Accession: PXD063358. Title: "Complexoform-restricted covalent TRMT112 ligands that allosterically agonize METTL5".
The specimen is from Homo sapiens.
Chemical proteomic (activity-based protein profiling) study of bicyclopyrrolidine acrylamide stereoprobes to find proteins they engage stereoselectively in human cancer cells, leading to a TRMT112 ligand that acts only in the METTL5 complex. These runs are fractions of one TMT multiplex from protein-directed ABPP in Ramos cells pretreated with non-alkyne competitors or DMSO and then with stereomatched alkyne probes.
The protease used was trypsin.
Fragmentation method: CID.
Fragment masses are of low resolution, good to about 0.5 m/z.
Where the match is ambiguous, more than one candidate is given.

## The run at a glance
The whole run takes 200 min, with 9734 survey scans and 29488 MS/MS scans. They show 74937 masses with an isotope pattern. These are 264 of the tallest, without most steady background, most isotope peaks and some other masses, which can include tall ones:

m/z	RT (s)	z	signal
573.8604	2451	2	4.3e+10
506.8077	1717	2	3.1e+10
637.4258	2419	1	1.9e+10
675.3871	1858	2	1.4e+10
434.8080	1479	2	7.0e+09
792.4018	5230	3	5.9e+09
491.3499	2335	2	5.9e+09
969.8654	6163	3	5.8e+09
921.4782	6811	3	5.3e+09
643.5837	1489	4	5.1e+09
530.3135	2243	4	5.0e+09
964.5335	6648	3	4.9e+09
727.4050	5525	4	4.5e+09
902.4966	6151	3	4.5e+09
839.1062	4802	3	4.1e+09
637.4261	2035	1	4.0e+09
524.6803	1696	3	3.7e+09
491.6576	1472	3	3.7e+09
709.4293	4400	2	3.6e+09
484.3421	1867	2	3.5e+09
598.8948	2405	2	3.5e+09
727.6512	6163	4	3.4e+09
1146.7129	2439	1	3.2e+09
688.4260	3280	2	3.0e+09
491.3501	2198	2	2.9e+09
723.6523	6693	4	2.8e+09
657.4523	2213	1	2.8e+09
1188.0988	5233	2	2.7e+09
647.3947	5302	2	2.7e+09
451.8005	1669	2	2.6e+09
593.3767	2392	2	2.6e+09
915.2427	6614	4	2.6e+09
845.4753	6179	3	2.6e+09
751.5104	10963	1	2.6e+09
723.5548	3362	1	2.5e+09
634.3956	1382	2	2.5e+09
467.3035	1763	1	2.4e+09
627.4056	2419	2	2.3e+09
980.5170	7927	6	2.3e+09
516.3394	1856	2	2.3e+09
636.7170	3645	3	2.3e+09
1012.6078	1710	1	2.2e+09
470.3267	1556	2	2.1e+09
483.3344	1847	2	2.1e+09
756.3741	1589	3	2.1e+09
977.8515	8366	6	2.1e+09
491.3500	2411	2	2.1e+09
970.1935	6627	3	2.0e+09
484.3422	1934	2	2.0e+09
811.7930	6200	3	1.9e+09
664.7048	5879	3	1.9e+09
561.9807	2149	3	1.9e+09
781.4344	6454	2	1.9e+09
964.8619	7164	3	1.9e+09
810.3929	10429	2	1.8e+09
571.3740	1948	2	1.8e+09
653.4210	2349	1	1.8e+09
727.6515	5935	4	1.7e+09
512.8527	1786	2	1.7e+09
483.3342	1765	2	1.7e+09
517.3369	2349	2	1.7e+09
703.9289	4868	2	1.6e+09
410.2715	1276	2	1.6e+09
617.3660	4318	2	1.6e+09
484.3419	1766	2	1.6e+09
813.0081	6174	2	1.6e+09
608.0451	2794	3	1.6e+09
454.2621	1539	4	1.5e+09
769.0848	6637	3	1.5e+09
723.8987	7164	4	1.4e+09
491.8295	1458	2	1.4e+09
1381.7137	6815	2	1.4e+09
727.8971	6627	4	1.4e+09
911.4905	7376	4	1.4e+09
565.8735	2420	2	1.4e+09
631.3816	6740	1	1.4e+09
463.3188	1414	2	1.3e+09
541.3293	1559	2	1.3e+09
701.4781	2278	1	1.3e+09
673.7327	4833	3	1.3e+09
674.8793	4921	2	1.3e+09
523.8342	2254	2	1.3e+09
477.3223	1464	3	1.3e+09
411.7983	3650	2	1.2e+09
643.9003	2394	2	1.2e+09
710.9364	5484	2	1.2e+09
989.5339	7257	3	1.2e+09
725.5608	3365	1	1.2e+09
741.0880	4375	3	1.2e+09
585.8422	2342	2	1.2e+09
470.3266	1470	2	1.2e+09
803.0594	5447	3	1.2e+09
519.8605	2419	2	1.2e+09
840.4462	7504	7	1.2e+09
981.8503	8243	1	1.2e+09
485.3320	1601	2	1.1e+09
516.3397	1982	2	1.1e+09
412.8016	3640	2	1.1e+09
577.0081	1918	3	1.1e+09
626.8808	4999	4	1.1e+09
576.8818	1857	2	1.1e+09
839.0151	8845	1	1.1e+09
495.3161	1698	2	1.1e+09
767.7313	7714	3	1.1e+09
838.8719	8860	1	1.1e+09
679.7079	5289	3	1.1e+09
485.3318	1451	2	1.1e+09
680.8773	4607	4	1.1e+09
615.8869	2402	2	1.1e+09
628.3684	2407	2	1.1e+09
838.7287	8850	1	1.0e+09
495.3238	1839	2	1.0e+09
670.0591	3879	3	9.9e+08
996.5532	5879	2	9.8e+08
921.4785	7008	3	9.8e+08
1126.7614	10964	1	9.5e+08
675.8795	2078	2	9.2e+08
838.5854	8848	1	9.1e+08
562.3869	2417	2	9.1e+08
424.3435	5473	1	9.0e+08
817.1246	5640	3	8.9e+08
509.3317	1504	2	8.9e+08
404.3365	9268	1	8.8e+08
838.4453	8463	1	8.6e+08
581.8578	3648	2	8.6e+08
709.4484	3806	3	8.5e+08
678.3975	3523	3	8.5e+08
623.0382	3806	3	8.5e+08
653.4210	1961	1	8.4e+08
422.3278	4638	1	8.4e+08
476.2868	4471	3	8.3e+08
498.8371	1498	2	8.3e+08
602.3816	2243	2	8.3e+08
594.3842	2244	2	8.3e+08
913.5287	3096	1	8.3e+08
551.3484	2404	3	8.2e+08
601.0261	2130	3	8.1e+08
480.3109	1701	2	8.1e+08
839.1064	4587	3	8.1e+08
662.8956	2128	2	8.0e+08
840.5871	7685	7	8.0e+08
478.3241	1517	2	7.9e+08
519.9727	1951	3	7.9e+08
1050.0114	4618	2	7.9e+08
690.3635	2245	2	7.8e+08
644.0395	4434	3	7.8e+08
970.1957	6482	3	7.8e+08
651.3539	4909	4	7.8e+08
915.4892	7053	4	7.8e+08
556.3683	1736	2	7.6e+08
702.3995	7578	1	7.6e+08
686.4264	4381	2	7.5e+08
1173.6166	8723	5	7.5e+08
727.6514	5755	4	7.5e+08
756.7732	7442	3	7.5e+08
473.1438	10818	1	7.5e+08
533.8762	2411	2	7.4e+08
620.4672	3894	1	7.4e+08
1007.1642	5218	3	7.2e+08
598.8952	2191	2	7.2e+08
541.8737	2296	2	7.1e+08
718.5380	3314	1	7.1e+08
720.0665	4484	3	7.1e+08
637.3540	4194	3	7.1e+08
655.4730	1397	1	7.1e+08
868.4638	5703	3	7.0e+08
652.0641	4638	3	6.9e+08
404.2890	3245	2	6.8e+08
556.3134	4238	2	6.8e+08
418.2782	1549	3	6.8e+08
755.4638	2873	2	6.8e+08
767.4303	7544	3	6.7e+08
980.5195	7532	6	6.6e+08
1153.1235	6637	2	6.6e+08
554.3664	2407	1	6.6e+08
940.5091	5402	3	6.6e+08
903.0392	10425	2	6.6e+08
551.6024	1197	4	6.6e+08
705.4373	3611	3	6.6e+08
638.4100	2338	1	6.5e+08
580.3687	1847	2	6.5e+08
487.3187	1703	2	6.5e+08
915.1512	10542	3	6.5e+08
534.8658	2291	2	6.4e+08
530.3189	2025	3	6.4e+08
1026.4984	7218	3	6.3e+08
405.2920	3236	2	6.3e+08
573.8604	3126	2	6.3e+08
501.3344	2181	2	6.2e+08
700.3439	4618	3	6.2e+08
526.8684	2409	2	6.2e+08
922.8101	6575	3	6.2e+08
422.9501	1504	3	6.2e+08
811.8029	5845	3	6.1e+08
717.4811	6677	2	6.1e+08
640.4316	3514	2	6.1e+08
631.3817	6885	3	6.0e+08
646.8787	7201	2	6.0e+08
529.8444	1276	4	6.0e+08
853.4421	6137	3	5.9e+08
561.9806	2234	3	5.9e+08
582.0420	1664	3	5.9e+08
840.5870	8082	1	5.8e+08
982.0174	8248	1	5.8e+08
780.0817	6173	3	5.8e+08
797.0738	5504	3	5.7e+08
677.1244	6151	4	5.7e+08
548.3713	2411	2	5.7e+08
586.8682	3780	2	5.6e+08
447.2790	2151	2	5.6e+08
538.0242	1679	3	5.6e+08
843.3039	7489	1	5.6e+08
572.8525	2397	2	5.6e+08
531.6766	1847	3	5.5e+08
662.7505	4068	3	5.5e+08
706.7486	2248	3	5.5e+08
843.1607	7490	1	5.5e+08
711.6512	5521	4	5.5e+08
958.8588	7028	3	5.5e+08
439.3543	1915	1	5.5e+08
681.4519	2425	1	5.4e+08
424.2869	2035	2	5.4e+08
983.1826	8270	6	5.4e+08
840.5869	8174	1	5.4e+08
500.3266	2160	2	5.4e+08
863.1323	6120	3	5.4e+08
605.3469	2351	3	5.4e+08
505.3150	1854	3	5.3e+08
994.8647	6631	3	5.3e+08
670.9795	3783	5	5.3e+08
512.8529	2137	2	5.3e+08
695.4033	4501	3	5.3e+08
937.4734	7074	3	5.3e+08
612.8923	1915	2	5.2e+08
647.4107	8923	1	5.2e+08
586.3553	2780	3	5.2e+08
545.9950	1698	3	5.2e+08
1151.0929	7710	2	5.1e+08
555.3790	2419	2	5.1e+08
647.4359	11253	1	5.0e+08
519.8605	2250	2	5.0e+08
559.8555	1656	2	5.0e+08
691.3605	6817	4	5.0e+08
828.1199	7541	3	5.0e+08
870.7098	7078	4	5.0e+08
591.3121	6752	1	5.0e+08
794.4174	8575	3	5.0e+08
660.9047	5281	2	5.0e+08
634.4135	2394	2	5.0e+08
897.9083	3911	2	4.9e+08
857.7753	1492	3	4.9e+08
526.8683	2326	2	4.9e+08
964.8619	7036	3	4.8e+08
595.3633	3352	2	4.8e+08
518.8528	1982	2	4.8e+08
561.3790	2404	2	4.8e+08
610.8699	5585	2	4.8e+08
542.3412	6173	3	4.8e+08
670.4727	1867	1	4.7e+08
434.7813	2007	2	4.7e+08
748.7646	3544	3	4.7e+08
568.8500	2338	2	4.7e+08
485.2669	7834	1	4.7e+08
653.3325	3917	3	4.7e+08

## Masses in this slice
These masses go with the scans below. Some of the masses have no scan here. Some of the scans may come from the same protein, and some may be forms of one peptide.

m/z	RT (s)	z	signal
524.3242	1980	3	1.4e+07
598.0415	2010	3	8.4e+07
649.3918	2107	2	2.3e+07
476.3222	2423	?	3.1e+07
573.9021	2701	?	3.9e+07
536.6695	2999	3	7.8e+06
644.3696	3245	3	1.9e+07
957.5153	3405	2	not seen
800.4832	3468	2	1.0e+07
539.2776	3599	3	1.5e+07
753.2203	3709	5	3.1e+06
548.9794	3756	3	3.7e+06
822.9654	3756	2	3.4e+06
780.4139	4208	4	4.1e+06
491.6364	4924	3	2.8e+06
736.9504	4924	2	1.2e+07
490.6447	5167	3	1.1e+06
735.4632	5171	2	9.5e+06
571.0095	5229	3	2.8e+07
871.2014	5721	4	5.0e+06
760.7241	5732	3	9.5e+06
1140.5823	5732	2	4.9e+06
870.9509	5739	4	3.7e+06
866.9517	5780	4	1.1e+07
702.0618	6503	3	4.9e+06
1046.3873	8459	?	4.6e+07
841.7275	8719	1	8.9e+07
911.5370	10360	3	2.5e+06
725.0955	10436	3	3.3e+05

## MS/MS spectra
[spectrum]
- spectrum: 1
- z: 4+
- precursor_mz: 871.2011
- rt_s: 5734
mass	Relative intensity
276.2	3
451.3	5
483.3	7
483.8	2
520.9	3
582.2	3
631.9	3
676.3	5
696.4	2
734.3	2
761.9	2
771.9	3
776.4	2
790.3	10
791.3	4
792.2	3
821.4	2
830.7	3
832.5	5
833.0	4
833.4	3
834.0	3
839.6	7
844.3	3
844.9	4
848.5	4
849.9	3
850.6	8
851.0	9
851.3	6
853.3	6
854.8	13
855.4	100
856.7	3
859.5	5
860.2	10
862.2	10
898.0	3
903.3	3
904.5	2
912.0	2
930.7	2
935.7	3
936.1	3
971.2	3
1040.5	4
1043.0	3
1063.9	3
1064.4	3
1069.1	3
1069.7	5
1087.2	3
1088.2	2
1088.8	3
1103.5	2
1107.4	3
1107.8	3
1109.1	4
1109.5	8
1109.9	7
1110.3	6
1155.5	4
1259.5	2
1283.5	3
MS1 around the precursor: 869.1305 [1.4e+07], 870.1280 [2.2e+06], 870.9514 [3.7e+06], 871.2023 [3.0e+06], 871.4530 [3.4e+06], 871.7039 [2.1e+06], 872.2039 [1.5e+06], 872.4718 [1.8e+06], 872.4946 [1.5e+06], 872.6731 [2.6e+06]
Fragment assignments: {"y2 +TR": 276.2, "y6": 676.3, "y7 +N": 790.3, "y8 +L": 903.3, "y9 +H": 1040.5, "y10 +D": 1155.5, "y11 +Q": 1283.5, "b12(2+)": 1043.0, "b16(3+)": 860.2, "y7 M+1": 791.3}
Candidates:
  [TMTpro]-EVK[TMTpro]PTVQC[Carbamidomethyl]IC[Carbamidomethyl]M[Oxidation]NLQDHLNGLTETR selected as M+1 (98%)
Source protein: Fructose-2,6-bisphosphatase TIGAR (TIGAR, Q9NQ88)

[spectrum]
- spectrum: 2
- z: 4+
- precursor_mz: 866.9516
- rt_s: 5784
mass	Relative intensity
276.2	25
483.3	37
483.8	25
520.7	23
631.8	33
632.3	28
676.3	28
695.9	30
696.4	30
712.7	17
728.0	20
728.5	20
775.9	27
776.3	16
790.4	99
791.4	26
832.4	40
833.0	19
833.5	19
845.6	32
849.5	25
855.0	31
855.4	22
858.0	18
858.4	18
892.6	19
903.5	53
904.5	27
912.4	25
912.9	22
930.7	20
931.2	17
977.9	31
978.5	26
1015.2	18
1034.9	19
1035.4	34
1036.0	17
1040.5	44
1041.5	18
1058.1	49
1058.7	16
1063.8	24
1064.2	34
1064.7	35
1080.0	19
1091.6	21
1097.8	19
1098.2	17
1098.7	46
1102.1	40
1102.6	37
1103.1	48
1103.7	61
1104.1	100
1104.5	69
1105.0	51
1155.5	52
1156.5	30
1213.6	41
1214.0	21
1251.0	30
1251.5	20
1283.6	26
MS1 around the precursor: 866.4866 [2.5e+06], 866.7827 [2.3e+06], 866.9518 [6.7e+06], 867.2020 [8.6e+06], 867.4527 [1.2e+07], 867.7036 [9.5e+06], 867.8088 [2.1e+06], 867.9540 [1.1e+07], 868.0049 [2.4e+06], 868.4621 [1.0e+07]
Fragment assignments: {"y2 +TR": 276.2, "y6": 676.3, "y7 +N": 790.4, "y8 +L": 903.5, "y9 +H": 1040.5, "y9(2+)": 520.7, "y10 +D": 1155.5, "y11 +Q": 1283.6, "y18(2+)": 1102.1, "y21(2+) +PTV": 1251.0, "b3(2+) +[TMTpro]-EVK[TMTpro]": 483.3, "b6(2+) +PTV": 631.8, "b7(2+) +Q": 695.9, "b8(2+) +C[Carbamidomethyl]": 775.9, "b9(2+) +I": 832.4, "b10(2+) +C[Carbamidomethyl]": 912.4, "b11(2+) +M": 977.9, "b12(2+) +N": 1035.4, "b13(2+) +L": 1091.6, "b15(2+) +QD": 1213.6, "b16(3+) +H": 855.0, "b18(3+) +LN": 930.7, "b22(3+)": 1064.2, "b23(3+) +T": 1097.8, "b17(3+) or y15-18(2+)": 892.6, "y7 M+1": 791.4, "y8 M+1": 904.5, "y9 M+1": 1041.5, "y10 M+1": 1156.5}
Candidates:
  [TMTpro]-EVK[TMTpro]PTVQC[Carbamidomethyl]IC[Carbamidomethyl]MNLQDHLNGLTETR (99%)
Source protein: Fructose-2,6-bisphosphatase TIGAR (TIGAR, Q9NQ88)

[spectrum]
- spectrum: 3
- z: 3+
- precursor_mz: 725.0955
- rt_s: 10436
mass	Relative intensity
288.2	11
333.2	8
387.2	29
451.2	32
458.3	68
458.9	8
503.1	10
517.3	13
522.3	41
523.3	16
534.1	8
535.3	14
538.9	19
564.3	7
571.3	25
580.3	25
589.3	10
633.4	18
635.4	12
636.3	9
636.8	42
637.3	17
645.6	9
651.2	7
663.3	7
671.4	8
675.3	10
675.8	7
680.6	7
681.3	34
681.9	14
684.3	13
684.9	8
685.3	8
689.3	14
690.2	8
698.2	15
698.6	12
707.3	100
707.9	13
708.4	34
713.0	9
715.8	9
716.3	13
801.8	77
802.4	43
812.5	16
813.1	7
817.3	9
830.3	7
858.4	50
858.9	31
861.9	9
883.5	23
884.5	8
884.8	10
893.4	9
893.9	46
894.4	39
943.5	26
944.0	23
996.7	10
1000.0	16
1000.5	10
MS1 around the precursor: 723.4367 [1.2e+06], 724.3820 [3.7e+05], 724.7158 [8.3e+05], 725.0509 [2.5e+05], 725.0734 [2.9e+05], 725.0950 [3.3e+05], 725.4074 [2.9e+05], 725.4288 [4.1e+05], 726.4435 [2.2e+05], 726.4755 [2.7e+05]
Fragment assignments: {"y2 +LR": 288.2, "y3 +V": 387.2, "y4 +A": 458.3, "y5 +L": 571.3, "y6 +L": 684.3, "y7 +Q": 812.5, "y8 +A": 883.5, "y9 +L": 996.7, "y12(2+) +DLT": 663.3, "b8(2+)": 589.3, "b10(2+) +LA": 681.3, "b12(2+) +QL": 801.8, "b13(2+) +L": 858.4, "b14(2+) +A": 893.9, "b15(2+) +V": 943.5, "b16(2+) +L": 1000.0, "b8-18(2+)": 580.3, "b9-18(2+)": 636.8, "a2": 535.3, "y8 M+1": 884.5}
Candidates:
  [TMTpro]-EETLADLTLAQLLAVLR (99%)
Source protein: Kelch repeat and BTB domain-containing protein 6 (KBTBD6, Q86V97) (or a close relative)

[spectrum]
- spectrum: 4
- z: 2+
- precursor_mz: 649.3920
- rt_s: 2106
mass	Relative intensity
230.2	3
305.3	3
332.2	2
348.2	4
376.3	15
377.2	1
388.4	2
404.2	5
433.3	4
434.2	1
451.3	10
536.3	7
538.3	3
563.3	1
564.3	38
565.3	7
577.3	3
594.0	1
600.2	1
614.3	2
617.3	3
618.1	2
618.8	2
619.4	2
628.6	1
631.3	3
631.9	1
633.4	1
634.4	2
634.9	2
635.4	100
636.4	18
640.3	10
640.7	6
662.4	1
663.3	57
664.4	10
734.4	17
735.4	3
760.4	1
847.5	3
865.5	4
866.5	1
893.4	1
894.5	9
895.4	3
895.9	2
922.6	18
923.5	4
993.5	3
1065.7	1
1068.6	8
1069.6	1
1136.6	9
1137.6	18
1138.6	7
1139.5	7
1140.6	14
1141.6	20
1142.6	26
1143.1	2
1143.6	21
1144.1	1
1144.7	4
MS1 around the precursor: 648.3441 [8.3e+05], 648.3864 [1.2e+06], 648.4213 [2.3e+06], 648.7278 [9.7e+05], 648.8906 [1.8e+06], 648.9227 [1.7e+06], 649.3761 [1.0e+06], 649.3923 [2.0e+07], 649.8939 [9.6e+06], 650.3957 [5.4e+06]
Fragment assignments: {"y1 +K[TMTpro]": 451.3, "y2 +S": 538.3, "y3 +P": 635.4, "y4 +V": 734.4, "y5 +M": 865.5, "y6 +G": 922.6, "b1 +[TMTpro]-A": 376.3, "b3 +GM": 564.3, "b4 +V": 663.3, "b5 +P": 760.4, "y3-18": 617.3, "a1": 348.2, "a3": 536.3, "precursor-18(2+)": 640.3, "b1 M+1": 377.2, "b3 M+1": 565.3, "y3 M+1": 636.4, "b4 M+1": 664.4, "y4 M+1": 735.4, "y5 M+1": 866.5, "y6 M+1": 923.5}
Candidates:
  [TMTpro]-AGMVPSK[TMTpro] (99%)
Source protein: Mitochondrial antiviral-signaling protein (MAVS, Q7Z434)

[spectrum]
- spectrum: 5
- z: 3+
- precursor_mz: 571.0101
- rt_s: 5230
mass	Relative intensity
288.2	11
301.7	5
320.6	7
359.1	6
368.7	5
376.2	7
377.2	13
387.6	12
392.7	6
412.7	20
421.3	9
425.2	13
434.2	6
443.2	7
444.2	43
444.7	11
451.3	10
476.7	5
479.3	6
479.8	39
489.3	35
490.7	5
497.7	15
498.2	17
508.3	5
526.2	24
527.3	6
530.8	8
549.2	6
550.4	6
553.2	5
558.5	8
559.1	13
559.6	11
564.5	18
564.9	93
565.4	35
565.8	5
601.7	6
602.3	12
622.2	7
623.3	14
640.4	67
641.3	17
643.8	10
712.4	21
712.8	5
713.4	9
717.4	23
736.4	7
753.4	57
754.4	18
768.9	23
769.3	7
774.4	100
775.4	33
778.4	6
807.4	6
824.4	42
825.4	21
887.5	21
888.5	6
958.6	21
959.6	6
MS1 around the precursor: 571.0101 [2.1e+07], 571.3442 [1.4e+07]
Fragment assignments: {"y2 +LR": 288.2, "y3 +H": 425.2, "y4 +T": 526.2, "y5 +N": 640.4, "y6 +L": 753.4, "y6(2+)": 377.2, "y7 +A": 824.4, "y7(2+)": 412.7, "y9(2+) +GL": 498.2, "b1 +[TMTpro]-A": 376.2, "b2 +L": 489.3, "b3 +L": 602.3, "b4 +D": 717.4, "b5 +G": 774.4, "b6 +L": 887.5, "b6(2+)": 444.2, "b7 +A": 958.6, "b7(2+)": 479.8, "b10(2+) +LNT": 643.8, "b11(2+) +H": 712.4, "b12(2+) +L": 768.9, "y4-18": 508.3, "y5-18": 622.2, "y5-17": 623.3, "y6-17": 736.4, "precursor-18(3+)": 564.9, "y5 M+1": 641.3, "y6 M+1": 754.4, "b5 M+1": 775.4, "y7 M+1": 825.4, "b6 M+1": 888.5, "b7 M+1": 959.6}
Candidates:
  [TMTpro]-ALLDGLALNTHLR (99%)
Source protein: Capping protein, Arp2/3 and myosin-I linker protein 2 (CARMIL2, Q6F5E8)

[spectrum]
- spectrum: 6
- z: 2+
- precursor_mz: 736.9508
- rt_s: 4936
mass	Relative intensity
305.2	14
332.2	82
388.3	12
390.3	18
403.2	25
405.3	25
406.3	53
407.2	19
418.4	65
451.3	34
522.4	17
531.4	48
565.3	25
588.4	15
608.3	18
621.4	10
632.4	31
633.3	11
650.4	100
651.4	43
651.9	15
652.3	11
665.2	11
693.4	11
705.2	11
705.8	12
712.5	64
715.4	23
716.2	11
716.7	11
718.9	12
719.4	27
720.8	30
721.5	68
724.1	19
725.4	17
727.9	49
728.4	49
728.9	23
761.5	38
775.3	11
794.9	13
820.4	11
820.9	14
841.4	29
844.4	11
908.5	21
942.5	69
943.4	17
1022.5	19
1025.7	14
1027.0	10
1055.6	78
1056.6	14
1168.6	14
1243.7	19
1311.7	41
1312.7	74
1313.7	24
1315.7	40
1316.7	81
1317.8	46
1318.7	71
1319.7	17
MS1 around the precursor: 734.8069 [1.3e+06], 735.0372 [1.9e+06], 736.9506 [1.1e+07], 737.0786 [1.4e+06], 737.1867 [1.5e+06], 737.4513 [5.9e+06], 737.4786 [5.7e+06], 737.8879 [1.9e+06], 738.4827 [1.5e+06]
Fragment assignments: {"y1 +K[TMTpro]": 451.3, "y2 +N": 565.3, "y3 +F": 712.5, "y4 +E": 841.4, "y5 +T": 942.5, "y6 +L": 1055.6, "b1 +[TMTpro]-L": 418.4, "b2 +L": 531.4, "b3 +T": 632.4, "b4 +E": 761.5, "b5 +F": 908.5, "b6 +N": 1022.5, "a1": 390.3, "precursor-18(2+)": 727.9, "b3 M+1": 633.3, "y5 M+1": 943.4, "y6 M+1": 1056.6}
Candidates:
  [TMTpro]-LLTEFNK[TMTpro] (99%)
Source protein: Serpin B3 (SERPINB3, P29508) (or a close relative)

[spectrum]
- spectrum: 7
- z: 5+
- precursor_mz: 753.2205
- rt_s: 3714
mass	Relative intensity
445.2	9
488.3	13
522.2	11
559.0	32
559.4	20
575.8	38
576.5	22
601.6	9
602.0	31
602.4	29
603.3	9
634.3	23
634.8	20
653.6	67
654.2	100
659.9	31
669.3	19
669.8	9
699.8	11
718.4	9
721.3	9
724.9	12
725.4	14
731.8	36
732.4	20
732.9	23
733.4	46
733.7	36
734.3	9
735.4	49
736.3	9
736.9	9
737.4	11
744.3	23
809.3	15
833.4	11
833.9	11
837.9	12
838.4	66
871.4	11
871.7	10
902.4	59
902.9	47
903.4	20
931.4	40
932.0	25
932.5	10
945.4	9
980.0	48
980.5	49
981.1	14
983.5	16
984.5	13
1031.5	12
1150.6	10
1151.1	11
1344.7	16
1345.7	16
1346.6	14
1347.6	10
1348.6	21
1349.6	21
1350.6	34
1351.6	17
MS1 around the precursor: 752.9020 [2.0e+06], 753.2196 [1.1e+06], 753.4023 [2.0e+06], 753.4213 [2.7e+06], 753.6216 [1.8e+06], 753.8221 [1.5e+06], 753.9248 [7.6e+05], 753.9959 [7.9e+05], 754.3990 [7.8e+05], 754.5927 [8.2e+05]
Fragment assignments: {"y9(2+)": 733.4, "y13(2+)": 931.4, "y14(2+) +P": 980.5, "y16(3+) +DE": 735.4, "y20(3+)": 871.7, "b3 +[TMTpro]-YIH": 718.4, "b4(2+) +K[TMTpro]": 575.8, "b7(2+) +PTN": 731.8, "b10(2+) +PDE": 902.4, "b16(3+)": 809.3, "y17(2+) or b4": 1150.6}
Candidates:
  [TMTpro]-YIHK[TMTpro]PTNPDEPPVAEQPK[TMTpro]PLYPYR (90%)
Source protein: Centrosomal protein of 76 kDa (CEP76, Q8TAP6)

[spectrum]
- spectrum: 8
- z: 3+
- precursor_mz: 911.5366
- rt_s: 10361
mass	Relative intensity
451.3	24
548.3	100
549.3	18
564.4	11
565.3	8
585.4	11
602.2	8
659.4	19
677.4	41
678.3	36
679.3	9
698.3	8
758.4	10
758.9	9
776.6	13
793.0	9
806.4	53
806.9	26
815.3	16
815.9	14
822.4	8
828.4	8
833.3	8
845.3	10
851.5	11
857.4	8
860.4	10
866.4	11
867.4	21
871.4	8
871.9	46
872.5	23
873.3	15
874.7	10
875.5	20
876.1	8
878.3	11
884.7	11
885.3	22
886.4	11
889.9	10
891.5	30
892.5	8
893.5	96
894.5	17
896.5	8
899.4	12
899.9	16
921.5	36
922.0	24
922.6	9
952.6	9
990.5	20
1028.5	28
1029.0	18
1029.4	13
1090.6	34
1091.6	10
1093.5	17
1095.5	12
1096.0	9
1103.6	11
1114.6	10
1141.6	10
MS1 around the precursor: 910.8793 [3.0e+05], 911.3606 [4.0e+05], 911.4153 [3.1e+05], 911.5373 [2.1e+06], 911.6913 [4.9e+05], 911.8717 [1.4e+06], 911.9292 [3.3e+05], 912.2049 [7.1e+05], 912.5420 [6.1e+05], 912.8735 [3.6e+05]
Fragment assignments: {"y1 +K[TMTpro]": 451.3, "y2 +P": 548.3, "y3 +E": 677.4, "y4 +V": 776.6, "y5 +D": 891.5, "y6 +V": 990.5, "y7 +L": 1103.6, "y12(2+)": 822.4, "b7": 1090.6, "b11(2+)": 758.9, "b12(2+) +L": 815.3, "b13(2+) +L": 871.9, "b14(2+) +V": 921.5, "y4-18": 758.4, "b12-18(2+)": 806.4, "y9(2+) or y3-18": 659.4, "b16(2+) or y16(2+)": 1028.5, "b18(2+) or y18(2+)": 1141.6, "y2 M+1": 549.3, "y5 M+1": 892.5, "b7 M+1": 1091.6}
Candidates:
  [TMTpro]-FILPDSLPLDTLLVDVEPK[TMTpro] (99%)
Source protein: Small nuclear ribonucleoprotein Sm D1 (SNRPD1, P62314)

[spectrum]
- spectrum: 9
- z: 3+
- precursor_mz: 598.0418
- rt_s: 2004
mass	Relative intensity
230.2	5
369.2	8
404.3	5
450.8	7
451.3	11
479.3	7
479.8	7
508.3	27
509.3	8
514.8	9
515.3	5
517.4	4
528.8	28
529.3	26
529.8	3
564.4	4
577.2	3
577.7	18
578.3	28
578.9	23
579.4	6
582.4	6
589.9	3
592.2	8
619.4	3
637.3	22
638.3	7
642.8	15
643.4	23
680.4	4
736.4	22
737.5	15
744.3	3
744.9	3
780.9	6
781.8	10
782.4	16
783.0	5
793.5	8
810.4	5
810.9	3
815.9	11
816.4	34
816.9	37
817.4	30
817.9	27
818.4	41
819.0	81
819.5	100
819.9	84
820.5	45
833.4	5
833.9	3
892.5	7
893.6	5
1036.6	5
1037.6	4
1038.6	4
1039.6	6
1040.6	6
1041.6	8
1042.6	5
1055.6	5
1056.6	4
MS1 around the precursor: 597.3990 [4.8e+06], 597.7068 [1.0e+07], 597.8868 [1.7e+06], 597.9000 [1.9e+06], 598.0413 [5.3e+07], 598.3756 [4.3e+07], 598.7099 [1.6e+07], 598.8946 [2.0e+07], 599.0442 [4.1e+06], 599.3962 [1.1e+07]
Fragment assignments: {"y1 +K[TMTpro]": 451.3, "y2 +G": 508.3, "y3 +E": 637.3, "y4 +V": 736.4, "y6 +GV": 892.5, "y7 +Y": 1055.6, "b2(2+) +[TMTpro]-K[TMTpro]Y": 450.8, "b3(2+) +G": 479.3, "b4(2+) +V": 529.3, "b5(2+) +V": 578.3, "b6(2+) +E": 643.4, "y3-18": 619.4, "b4-17": 1039.6, "precursor-18(3+)": 592.2, "y2 M+1": 509.3, "y3 M+1": 638.3, "y6 M+1": 893.6}
Candidates:
  [TMTpro]-K[TMTpro]YGVVEGK[TMTpro] (99%)
Source protein: Fructose-2,6-bisphosphatase TIGAR (TIGAR, Q9NQ88)

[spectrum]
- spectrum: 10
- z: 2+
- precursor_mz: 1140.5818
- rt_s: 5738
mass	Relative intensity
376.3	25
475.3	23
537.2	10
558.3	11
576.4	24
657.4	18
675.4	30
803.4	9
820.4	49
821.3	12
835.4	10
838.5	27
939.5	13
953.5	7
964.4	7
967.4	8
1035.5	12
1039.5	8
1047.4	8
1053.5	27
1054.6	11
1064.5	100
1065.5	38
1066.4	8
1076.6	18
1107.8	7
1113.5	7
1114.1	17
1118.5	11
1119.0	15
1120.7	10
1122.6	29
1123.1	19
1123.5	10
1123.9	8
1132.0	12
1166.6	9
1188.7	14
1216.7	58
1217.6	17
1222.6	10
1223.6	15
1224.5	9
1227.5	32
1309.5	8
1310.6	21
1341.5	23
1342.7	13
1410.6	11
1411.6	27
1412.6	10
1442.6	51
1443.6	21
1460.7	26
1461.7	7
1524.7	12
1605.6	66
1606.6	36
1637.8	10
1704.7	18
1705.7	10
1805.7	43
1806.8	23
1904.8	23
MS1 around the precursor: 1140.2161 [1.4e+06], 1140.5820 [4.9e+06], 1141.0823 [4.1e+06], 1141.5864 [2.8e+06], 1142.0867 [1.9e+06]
Fragment assignments: {"y4": 537.2, "y7 +PGE": 820.4, "y8 +F": 967.4, "y9 +P": 1064.5, "y10 +Y": 1227.5, "y11 +N": 1341.5, "y12 +T": 1442.6, "y13 +Y": 1605.6, "y14 +V": 1704.7, "y15 +T": 1805.7, "y16 +V": 1904.8, "b1 +[TMTpro]-A": 376.3, "b2 +V": 475.3, "b3 +T": 576.4, "b4 +V": 675.4, "b5 +Y": 838.5, "b6 +T": 939.5, "b7 +N": 1053.5, "b8 +Y": 1216.7, "b10 +PF": 1460.7, "y9-17": 1047.4, "b3-18": 558.3, "b4-18": 657.4, "b7-18": 1035.5, "a8": 1188.7, "y7-17 or y13(2+)": 803.4, "y7 M+1": 821.3, "b7 M+1": 1054.6, "y9 M+1": 1065.5, "b8 M+1": 1217.6, "y11 M+1": 1342.7, "y12 M+1": 1443.6, "b10 M+1": 1461.7, "y13 M+1": 1606.6, "y14 M+1": 1705.7, "y15 M+1": 1806.8}
Candidates:
  [TMTpro]-AVTVYTNYPFPGETFNR (99%)
Source protein: Glycogen debranching enzyme (AGL, P35573)

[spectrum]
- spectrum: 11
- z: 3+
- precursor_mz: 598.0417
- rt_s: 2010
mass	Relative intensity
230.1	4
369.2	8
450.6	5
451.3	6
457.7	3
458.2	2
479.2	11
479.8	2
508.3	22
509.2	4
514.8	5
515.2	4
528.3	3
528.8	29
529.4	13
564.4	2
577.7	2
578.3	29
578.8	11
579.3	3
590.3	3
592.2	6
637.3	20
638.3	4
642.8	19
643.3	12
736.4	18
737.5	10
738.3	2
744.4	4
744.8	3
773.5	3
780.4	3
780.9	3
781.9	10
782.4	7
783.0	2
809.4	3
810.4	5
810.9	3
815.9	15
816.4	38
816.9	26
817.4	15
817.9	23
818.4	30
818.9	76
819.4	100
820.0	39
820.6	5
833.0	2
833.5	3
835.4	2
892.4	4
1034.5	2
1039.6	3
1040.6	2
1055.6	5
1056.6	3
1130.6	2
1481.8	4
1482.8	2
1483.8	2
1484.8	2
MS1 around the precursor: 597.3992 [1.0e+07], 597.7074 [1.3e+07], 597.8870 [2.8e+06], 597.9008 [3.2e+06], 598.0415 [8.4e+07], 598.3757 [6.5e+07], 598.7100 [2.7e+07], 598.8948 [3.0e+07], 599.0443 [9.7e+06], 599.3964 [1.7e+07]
The same precursor as scan 9 and at about the same time. The peaks in common include scan 9's b3(2+), b5(2+), y1, y2, y3, y4, y6 and y7.
Fragment assignments: {"y1 +K[TMTpro]": 451.3, "y2 +G": 508.3, "y3 +E": 637.3, "y4 +V": 736.4, "y5 +V": 835.4, "y6 +G": 892.4, "y7 +Y": 1055.6, "y7(2+)": 528.3, "b3(2+) +[TMTpro]-K[TMTpro]YG": 479.2, "b5(2+) +VV": 578.3, "b6(2+) +E": 642.8, "y5-17": 818.4, "b4-17": 1039.6, "y2 M+1": 509.2, "y3 M+1": 638.3, "b4-17 M+1": 1040.6}
Candidates:
  [TMTpro]-K[TMTpro]YGVVEGK[TMTpro] (99%)
Source protein: Fructose-2,6-bisphosphatase TIGAR (TIGAR, Q9NQ88)

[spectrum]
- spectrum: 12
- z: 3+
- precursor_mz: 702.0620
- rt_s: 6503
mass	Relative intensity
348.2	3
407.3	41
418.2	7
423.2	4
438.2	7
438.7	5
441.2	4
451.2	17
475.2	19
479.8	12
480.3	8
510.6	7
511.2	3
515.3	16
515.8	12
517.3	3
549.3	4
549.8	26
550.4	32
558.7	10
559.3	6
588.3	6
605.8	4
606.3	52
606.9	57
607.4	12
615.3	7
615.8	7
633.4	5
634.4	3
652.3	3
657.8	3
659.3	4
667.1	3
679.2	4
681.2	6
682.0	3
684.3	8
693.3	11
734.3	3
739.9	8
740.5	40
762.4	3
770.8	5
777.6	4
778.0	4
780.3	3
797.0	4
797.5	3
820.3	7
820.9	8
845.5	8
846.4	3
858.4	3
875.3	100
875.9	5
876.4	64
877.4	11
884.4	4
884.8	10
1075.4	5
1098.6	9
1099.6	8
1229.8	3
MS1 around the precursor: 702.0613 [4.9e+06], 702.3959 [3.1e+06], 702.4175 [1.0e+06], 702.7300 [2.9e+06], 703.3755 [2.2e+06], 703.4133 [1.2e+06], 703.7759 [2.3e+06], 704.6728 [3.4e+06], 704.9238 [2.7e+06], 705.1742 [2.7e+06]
Fragment assignments: {"y4": 550.4, "y5 +E": 679.2, "y7 +PV": 875.3, "y9 +SI": 1075.4, "b2 +[TMTpro]-VL": 517.3, "b5 +SLQ": 845.5, "b6(2+) +I": 479.8, "b7(2+) +A": 515.3, "b8(2+) +S": 558.7, "b9 +I": 1229.8, "b8-18": 1098.6, "b8-18(2+)": 549.8, "b9-18(2+)": 606.3, "b5 M+1": 846.4}
Candidates:
  [TMTpro]-VLSLQIASIPVEC[Carbamidomethyl]SQR (90%)
Source protein: Nuclear factor of activated T-cells, cytoplasmic 3 (NFATC3, Q12968)

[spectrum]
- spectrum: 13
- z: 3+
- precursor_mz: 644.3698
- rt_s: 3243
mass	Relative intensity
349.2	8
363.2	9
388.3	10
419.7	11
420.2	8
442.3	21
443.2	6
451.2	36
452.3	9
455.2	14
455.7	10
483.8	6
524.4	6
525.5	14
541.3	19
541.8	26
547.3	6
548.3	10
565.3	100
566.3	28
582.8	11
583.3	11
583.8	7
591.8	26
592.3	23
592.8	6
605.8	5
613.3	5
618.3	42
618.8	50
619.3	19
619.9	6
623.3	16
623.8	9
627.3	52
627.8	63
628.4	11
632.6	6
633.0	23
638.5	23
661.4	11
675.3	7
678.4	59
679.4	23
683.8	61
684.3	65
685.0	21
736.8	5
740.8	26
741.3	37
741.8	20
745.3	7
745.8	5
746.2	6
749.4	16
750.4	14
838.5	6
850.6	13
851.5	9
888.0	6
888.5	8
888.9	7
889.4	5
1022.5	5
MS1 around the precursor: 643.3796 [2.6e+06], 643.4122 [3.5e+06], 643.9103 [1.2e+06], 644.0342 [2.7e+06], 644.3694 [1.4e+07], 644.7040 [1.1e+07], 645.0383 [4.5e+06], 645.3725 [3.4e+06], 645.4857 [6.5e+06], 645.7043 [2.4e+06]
Fragment assignments: {"y1 +K[TMTpro]": 451.2, "y2 +N": 565.3, "y3 +L": 678.4, "y4 +A": 749.4, "y5 +T": 850.6, "y7 +GD": 1022.5, "y11(2+)": 745.3, "b1 +[TMTpro]-H": 442.3, "b3(2+) +PW": 363.2, "b4 +I": 838.5, "b4(2+)": 419.7, "b5(2+) +A": 455.2, "b7(2+) +GD": 541.3, "b8(2+) +T": 591.8, "b9(2+) +A": 627.8, "b10(2+) +L": 684.3, "b11(2+) +N": 741.3, "y2-17": 548.3, "y3-17": 661.4, "b8-18(2+)": 582.8, "b9-18(2+)": 618.3, "precursor-18(3+)": 638.5, "b1 M+1": 443.2, "y1 M+1": 452.3, "y2 M+1": 566.3, "y3 M+1": 679.4, "y5 M+1": 851.5}
Candidates:
  [TMTpro]-HPWIAGDTALNK[TMTpro] (99%)
Source protein: Calcium/calmodulin-dependent protein kinase type 1D (CAMK1D, Q8IU85)

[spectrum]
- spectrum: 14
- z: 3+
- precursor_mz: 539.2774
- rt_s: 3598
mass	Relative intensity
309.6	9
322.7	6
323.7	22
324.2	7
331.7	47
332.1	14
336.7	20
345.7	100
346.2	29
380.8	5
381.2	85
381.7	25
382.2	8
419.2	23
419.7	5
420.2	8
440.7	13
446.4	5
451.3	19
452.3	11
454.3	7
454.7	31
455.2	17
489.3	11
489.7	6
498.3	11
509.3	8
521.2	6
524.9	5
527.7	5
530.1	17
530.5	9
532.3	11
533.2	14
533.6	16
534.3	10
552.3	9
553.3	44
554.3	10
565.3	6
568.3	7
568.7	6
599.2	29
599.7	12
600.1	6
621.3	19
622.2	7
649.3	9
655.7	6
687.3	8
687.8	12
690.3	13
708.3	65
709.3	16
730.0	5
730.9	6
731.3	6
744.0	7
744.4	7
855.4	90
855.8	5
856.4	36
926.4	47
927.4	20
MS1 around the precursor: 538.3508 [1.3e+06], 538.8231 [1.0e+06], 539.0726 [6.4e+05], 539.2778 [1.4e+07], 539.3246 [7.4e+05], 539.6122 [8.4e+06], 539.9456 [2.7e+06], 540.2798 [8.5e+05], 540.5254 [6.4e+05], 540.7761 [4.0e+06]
Fragment assignments: {"y3 +LMR": 419.2, "y5 +SD": 621.3, "y6 +S": 708.3, "y7 +F": 855.4, "y8 +A": 926.4, "y9(2+) +H": 532.3, "b2 +[TMTpro]-FT": 553.3, "b3(2+) +H": 345.7, "b4(2+) +A": 381.2, "b5(2+) +F": 454.7, "b6(2+) +S": 498.3, "b8(2+) +SD": 599.2, "b9(2+) +L": 655.7, "b6-18(2+)": 489.3, "b3 or y6-18": 690.3, "b2 M+1": 554.3, "y5 M+1": 622.2, "y6 M+1": 709.3, "y8 M+1": 927.4}
Candidates:
  [TMTpro]-FTHAFSSDLMR (99%)
Source protein: Fructose-2,6-bisphosphatase TIGAR (TIGAR, Q9NQ88)

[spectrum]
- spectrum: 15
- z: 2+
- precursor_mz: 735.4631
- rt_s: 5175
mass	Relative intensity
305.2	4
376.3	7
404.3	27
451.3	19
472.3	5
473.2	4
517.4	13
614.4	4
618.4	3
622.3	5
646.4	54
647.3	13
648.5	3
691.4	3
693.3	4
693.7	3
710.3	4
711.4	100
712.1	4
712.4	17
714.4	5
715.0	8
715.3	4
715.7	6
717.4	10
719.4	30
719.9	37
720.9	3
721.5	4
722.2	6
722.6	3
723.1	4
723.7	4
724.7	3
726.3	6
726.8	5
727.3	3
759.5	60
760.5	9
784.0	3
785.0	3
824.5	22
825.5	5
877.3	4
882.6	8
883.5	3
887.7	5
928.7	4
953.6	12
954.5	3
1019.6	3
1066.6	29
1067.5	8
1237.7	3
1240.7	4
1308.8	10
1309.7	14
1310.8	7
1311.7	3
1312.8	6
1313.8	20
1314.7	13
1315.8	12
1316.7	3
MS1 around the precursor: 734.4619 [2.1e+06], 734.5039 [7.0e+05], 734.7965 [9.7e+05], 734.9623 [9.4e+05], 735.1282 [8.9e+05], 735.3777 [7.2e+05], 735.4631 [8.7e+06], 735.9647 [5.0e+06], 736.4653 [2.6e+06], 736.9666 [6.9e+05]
Fragment assignments: {"y1 +K[TMTpro]": 451.3, "y2 +Y": 614.4, "y3 +P": 711.4, "y4 +I": 824.5, "y5 +E": 953.6, "y6 +L": 1066.6, "b1 +[TMTpro]-V": 404.3, "b2 +L": 517.4, "b3 +E": 646.4, "b4 +I": 759.5, "b6 +PY": 1019.6, "a1": 376.3, "a3": 618.4, "b3 M+1": 647.3, "b4 M+1": 760.5, "y4 M+1": 825.5, "y5 M+1": 954.5, "y6 M+1": 1067.5}
Candidates:
  [TMTpro]-VLEIPYK[TMTpro] (99%)
Source protein: Serpin B3 (SERPINB3, P29508) (or a close relative)

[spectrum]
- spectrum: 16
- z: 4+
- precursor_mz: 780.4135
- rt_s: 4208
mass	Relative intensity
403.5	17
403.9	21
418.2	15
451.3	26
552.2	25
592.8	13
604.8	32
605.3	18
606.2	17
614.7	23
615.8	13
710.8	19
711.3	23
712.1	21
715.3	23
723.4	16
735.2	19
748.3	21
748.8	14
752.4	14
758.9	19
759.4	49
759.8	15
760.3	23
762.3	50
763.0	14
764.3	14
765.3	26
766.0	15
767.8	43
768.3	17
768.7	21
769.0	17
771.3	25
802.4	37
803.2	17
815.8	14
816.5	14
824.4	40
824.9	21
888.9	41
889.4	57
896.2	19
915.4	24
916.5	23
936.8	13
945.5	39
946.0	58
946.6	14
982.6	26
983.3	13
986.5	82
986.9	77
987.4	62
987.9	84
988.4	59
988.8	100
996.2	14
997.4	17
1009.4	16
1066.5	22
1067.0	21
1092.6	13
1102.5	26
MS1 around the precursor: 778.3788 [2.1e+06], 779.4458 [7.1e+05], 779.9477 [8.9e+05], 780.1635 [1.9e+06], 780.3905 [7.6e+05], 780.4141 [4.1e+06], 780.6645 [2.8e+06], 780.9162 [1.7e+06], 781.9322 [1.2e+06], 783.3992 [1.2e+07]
Fragment assignments: {"y1 +K[TMTpro]": 451.3, "y10(2+)": 767.8, "y11(2+) +L": 824.4, "y13(2+) +LE": 946.0, "y15(2+) +NQ": 1066.5, "b2 +[TMTpro]-SC[Carbamidomethyl]": 552.2, "b3 +Y": 715.3, "b4 +S": 802.4, "b5 +L": 915.4, "b6 +A": 986.5, "y12(2+) or b13-18(2+)": 888.9, "b4 M+1": 803.2}
Candidates:
  [TMTpro]-SC[Carbamidomethyl]YSLANQLELNPDFSRPNRK[TMTpro] selected as M+1 (98%)
Source protein: Glycogen debranching enzyme (AGL, P35573)

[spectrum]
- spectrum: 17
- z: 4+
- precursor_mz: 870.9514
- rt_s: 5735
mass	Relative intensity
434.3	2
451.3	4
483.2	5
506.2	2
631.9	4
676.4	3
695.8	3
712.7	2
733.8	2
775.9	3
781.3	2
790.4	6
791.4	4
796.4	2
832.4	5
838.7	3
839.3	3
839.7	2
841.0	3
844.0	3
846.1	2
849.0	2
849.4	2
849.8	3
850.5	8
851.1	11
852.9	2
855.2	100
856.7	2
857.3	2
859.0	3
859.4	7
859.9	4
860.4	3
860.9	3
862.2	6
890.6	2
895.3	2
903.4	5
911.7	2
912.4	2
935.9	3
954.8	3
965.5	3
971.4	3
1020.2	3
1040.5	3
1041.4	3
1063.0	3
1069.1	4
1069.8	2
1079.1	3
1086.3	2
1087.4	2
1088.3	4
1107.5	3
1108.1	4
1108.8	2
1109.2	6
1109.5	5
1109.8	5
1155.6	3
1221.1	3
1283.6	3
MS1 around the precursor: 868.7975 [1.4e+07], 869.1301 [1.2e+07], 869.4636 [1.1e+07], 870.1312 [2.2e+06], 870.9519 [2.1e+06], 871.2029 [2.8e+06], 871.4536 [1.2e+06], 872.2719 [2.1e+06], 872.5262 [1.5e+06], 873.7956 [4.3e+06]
Relative to scan 2, the neutral mass is about 16.00 Da heavier. The peaks in common include scan 2's y6, y7, y8, y9, y10 and y11.
Fragment assignments: {"y4": 506.2, "y6 +GL": 676.4, "y7 +N": 790.4, "y8 +L": 903.4, "y9 +H": 1040.5, "y10 +D": 1155.6, "y11 +Q": 1283.6, "b1 +[TMTpro]-E": 434.3, "b3 +VK[TMTpro]": 965.5}
Candidates:
  [TMTpro]-EVK[TMTpro]PTVQC[Carbamidomethyl]IC[Carbamidomethyl]M[Oxidation]NLQDHLNGLTETR (99%)
Source protein: Fructose-2,6-bisphosphatase TIGAR (TIGAR, Q9NQ88)

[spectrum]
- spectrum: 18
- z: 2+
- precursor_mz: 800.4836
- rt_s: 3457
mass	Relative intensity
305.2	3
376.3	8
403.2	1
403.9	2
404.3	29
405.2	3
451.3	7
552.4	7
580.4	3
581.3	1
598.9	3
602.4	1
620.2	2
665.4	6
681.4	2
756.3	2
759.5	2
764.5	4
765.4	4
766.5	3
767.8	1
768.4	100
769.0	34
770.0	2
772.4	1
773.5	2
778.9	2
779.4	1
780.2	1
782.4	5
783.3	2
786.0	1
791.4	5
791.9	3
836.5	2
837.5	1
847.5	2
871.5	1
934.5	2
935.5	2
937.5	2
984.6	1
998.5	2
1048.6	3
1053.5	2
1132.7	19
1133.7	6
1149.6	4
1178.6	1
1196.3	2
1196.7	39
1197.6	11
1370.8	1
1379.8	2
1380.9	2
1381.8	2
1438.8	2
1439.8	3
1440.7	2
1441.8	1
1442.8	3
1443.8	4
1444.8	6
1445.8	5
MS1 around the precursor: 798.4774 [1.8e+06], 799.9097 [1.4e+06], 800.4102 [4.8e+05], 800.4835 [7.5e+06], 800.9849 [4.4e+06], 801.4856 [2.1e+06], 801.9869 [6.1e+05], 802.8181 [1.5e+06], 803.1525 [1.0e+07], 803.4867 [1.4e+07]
Fragment assignments: {"y1 +K[TMTpro]": 451.3, "y2 +T": 552.4, "y3 +L": 665.4, "y4 +V": 764.5, "y8": 1196.7, "y8(2+)": 598.9, "b1 +[TMTpro]-V": 404.3, "b5": 836.5, "b6 +V": 935.5, "b7 +L": 1048.6, "b8 +T": 1149.6, "b8-17": 1132.7, "a1": 376.3, "precursor-18(2+)": 791.4, "b1 M+1": 405.2, "b8-17 M+1": 1133.7, "y8 M+1": 1197.6}
Candidates:
  [TMTpro]-VPTSM[Oxidation]VLTK[TMTpro] (99%)
Source protein: Mitochondrial antiviral-signaling protein (MAVS, Q7Z434)

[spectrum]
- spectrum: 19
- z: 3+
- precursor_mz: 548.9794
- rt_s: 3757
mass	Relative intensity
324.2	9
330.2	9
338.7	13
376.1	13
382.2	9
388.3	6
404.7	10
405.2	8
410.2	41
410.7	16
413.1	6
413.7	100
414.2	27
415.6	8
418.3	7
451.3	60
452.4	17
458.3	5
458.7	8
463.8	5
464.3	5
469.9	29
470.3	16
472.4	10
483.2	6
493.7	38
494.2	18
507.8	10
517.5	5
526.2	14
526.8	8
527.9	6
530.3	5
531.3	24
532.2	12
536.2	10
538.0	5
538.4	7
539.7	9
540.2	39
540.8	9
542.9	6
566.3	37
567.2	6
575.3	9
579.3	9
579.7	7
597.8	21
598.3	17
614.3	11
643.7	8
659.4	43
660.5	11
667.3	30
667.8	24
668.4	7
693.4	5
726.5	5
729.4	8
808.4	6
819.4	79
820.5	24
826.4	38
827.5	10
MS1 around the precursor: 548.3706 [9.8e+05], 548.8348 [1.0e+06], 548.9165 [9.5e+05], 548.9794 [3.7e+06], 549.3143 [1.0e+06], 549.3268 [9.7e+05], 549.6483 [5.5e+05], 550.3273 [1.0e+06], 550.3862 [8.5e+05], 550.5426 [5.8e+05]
Fragment assignments: {"y1 +K[TMTpro]": 451.3, "y2 +D": 566.3, "y3 +Y": 729.4, "y4 +P": 826.4, "y4(2+)": 413.7, "y5(2+) +C[Carbamidomethyl]": 493.7, "y7(2+) +LQ": 614.3, "b1 +[TMTpro]-L": 418.3, "b2 +L": 531.3, "b3 +Q": 659.4, "b4 +C[Carbamidomethyl]": 819.4, "b4(2+)": 410.2, "b5(2+) +P": 458.7, "b6(2+) +Y": 540.2, "b7(2+) +D": 597.8, "y4-18": 808.4, "y1 M+1": 452.4, "y2 M+1": 567.2, "b3 M+1": 660.5, "b4 M+1": 820.5, "y4 M+1": 827.5}
Candidates:
  [TMTpro]-LLQC[Carbamidomethyl]PYDK[TMTpro] (99%)
Source protein: Gametocyte-specific factor 1 (GTSF1, Q8WW33)

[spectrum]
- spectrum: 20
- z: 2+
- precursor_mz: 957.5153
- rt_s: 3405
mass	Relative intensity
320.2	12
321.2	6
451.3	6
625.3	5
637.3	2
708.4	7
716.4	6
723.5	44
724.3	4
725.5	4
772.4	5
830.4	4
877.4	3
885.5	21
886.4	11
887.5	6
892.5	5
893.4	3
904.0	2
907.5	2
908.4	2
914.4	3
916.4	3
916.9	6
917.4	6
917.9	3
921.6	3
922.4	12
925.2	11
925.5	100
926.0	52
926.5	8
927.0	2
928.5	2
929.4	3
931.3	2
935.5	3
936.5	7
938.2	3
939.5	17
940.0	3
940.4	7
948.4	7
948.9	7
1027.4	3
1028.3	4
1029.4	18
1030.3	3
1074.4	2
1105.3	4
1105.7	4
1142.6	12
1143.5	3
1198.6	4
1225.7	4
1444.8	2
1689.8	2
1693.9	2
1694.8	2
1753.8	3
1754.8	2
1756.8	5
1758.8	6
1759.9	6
Fragment assignments: {"y1 +K[TMTpro]": 451.3, "y3 +SS": 625.3, "y4 +M[Oxidation]": 772.4, "y5 +I": 885.5, "y8 +NQA": 1198.6, "b3 +[TMTpro]-TFY": 716.4, "b4 +N": 830.4, "b6 +QA": 1029.4, "b7 +I": 1142.6, "y6-17": 939.5, "y5 M+1": 886.4, "b6 M+1": 1030.3, "b7 M+1": 1143.5}
Candidates:
  [TMTpro]-TFYNQAIM[Oxidation]SSK[TMTpro] (99%)
Source protein: Methylcrotonoyl-CoA carboxylase beta chain, mitochondrial (MCCC2, Q9HCC0)

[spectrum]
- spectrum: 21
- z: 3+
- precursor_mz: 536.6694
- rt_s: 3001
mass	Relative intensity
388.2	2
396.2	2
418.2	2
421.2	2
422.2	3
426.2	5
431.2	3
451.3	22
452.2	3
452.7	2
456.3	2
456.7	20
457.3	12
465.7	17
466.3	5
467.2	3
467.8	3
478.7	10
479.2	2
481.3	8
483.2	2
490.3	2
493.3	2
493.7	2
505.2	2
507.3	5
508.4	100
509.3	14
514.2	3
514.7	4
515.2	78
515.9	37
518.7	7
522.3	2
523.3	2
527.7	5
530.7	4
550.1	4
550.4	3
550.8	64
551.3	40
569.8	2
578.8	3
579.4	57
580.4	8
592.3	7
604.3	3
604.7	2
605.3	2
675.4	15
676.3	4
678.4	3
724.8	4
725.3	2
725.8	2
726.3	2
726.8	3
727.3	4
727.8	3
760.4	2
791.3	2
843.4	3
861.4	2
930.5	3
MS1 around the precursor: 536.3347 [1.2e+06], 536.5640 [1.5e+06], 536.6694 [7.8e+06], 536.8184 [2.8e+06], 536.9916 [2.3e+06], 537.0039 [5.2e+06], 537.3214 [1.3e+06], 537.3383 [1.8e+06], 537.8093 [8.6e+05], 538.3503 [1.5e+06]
Fragment assignments: {"y1 +K[TMTpro]": 451.3, "y2 +G": 508.4, "y3 +A": 579.4, "y4 +V": 678.4, "b3 +[TMTpro]-TVV": 604.3, "b4 +A": 675.4, "b7 +PSA": 930.5, "b7(2+)": 465.7, "b8(2+) +V": 515.2, "b9(2+) +A": 550.8, "b7-18(2+)": 456.7, "y1 M+1": 452.2, "y2 M+1": 509.3, "y3 M+1": 580.4, "b4 M+1": 676.3}
Candidates:
  [TMTpro]-TVVAPSAVAGK[TMTpro] (99%)
Source protein: NADH dehydrogenase [ubiquinone] 1 beta subcomplex subunit 11, mitochondrial (NDUFB11, Q9NX14)

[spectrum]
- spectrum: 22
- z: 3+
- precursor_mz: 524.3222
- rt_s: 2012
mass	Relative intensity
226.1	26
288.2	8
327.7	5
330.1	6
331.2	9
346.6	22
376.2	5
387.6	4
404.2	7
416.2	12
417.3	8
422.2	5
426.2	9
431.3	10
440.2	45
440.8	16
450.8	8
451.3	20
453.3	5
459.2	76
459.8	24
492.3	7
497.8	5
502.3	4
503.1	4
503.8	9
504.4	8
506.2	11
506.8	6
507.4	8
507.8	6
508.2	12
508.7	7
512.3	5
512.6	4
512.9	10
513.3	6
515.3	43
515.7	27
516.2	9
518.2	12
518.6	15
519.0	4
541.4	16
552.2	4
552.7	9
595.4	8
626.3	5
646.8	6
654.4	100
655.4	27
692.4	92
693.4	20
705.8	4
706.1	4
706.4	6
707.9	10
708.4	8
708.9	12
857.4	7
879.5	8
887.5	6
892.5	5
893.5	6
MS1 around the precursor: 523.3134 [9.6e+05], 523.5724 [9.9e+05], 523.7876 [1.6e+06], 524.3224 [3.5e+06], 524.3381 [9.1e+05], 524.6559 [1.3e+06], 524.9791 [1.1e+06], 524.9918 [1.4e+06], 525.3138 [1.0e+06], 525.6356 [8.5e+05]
Fragment assignments: {"y1 +K[TMTpro]": 451.3, "y1(2+)": 226.1, "y2 +G": 508.2, "y3 +S": 595.4, "y4 +P": 692.4, "y4(2+)": 346.6, "y6(2+) +PQ": 459.2, "y7(2+) +I": 515.7, "b1 +[TMTpro]-V": 404.2, "b2 +H": 541.4, "b3 +I": 654.4, "b3(2+)": 327.7, "b5 +PQ": 879.5, "b5(2+)": 440.2, "b5-18(2+)": 431.3, "a2": 513.3, "precursor-18(3+)": 518.6, "b3 M+1": 655.4, "y4 M+1": 693.4}
Candidates:
  [TMTpro]-VHIPQPSGK[TMTpro] (99%)
Source protein: Nuclear factor of activated T-cells, cytoplasmic 3 (NFATC3, Q12968)

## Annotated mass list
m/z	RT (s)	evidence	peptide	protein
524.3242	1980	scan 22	[TMTpro]-VHIPQPSGK[TMTpro]	NFATC3
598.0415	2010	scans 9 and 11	[TMTpro]-K[TMTpro]YGVVEGK[TMTpro]	TIGAR
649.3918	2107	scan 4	[TMTpro]-AGMVPSK[TMTpro]	MAVS
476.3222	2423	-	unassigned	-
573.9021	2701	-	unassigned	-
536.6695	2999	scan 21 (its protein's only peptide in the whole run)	[TMTpro]-TVVAPSAVAGK[TMTpro]	NDUFB11 (rests on one peptide)
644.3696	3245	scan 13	[TMTpro]-HPWIAGDTALNK[TMTpro]	CAMK1D
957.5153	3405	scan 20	[TMTpro]-TFYNQAIM[Oxidation]SSK[TMTpro]	MCCC2
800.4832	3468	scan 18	[TMTpro]-VPTSM[Oxidation]VLTK[TMTpro]	MAVS
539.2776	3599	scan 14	[TMTpro]-FTHAFSSDLMR	TIGAR
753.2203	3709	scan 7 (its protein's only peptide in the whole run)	[TMTpro]-YIHK[TMTpro]PTNPDEPPVAEQPK[TMTpro]PLYPYR	CEP76 (rests on one peptide)
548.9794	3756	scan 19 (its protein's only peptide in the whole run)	[TMTpro]-LLQC[Carbamidomethyl]PYDK[TMTpro]	GTSF1 (rests on one peptide)
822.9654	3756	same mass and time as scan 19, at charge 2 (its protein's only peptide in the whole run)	[TMTpro]-LLQC[Carbamidomethyl]PYDK[TMTpro]	GTSF1 (rests on one peptide)
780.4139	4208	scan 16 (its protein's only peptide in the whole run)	[TMTpro]-SC[Carbamidomethyl]YSLANQLELNPDFSRPNRK[TMTpro] selected as M+1	AGL (rests on one peptide)
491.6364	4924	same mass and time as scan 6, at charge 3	[TMTpro]-LLTEFNK[TMTpro]	SERPINB3 (or a close relative)
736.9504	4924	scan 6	[TMTpro]-LLTEFNK[TMTpro]	SERPINB3 (or a close relative)
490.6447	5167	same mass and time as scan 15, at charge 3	[TMTpro]-VLEIPYK[TMTpro]	SERPINB3 (or a close relative)
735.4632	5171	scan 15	[TMTpro]-VLEIPYK[TMTpro]	SERPINB3 (or a close relative)
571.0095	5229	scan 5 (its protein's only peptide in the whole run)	[TMTpro]-ALLDGLALNTHLR	CARMIL2 (rests on one peptide)
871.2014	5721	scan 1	[TMTpro]-EVK[TMTpro]PTVQC[Carbamidomethyl]IC[Carbamidomethyl]M[Oxidation]NLQDHLNGLTETR selected as M+1	TIGAR
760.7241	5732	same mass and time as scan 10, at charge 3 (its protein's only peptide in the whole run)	[TMTpro]-AVTVYTNYPFPGETFNR	AGL (rests on one peptide)
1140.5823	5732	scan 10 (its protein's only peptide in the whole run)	[TMTpro]-AVTVYTNYPFPGETFNR	AGL (rests on one peptide)
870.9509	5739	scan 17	[TMTpro]-EVK[TMTpro]PTVQC[Carbamidomethyl]IC[Carbamidomethyl]M[Oxidation]NLQDHLNGLTETR	TIGAR
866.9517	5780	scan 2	[TMTpro]-EVK[TMTpro]PTVQC[Carbamidomethyl]IC[Carbamidomethyl]MNLQDHLNGLTETR	TIGAR
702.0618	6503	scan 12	[TMTpro]-VLSLQIASIPVEC[Carbamidomethyl]SQR	NFATC3
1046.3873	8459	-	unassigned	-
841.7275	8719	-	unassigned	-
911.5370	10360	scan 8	[TMTpro]-FILPDSLPLDTLLVDVEPK[TMTpro]	SNRPD1
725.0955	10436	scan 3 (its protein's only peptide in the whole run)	[TMTpro]-EETLADLTLAQLLAVLR	KBTBD6 (or a close relative) (rests on one peptide)

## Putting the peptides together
- Scans 1, 2, 9, 11, 14 and 17: 3 peptides of Fructose-2,6-bisphosphatase TIGAR (TIGAR, Q9NQ88). These scans cover residues 51-61, 91-98 and 247-270 of its 270 residues.
- Scans 4 and 18: 2 peptides of Mitochondrial antiviral-signaling protein (MAVS, Q7Z434). These scans cover residues 356-371 of its 540 residues.
- Scans 6 and 15: 2 peptides of Serpin B3 (SERPINB3, P29508). These scans cover residues 88-94 and 231-237 of its 390 residues. Each could also come from a close relative.
- Scans 10 and 16: 2 peptides of Glycogen debranching enzyme (AGL, P35573). These scans cover residues 43-59 and 171-191 of its 1532 residues.
- Scans 12 and 22: 2 peptides of Nuclear factor of activated T-cells, cytoplasmic 3 (NFATC3, Q12968). These scans cover residues 570-594 of its 1075 residues.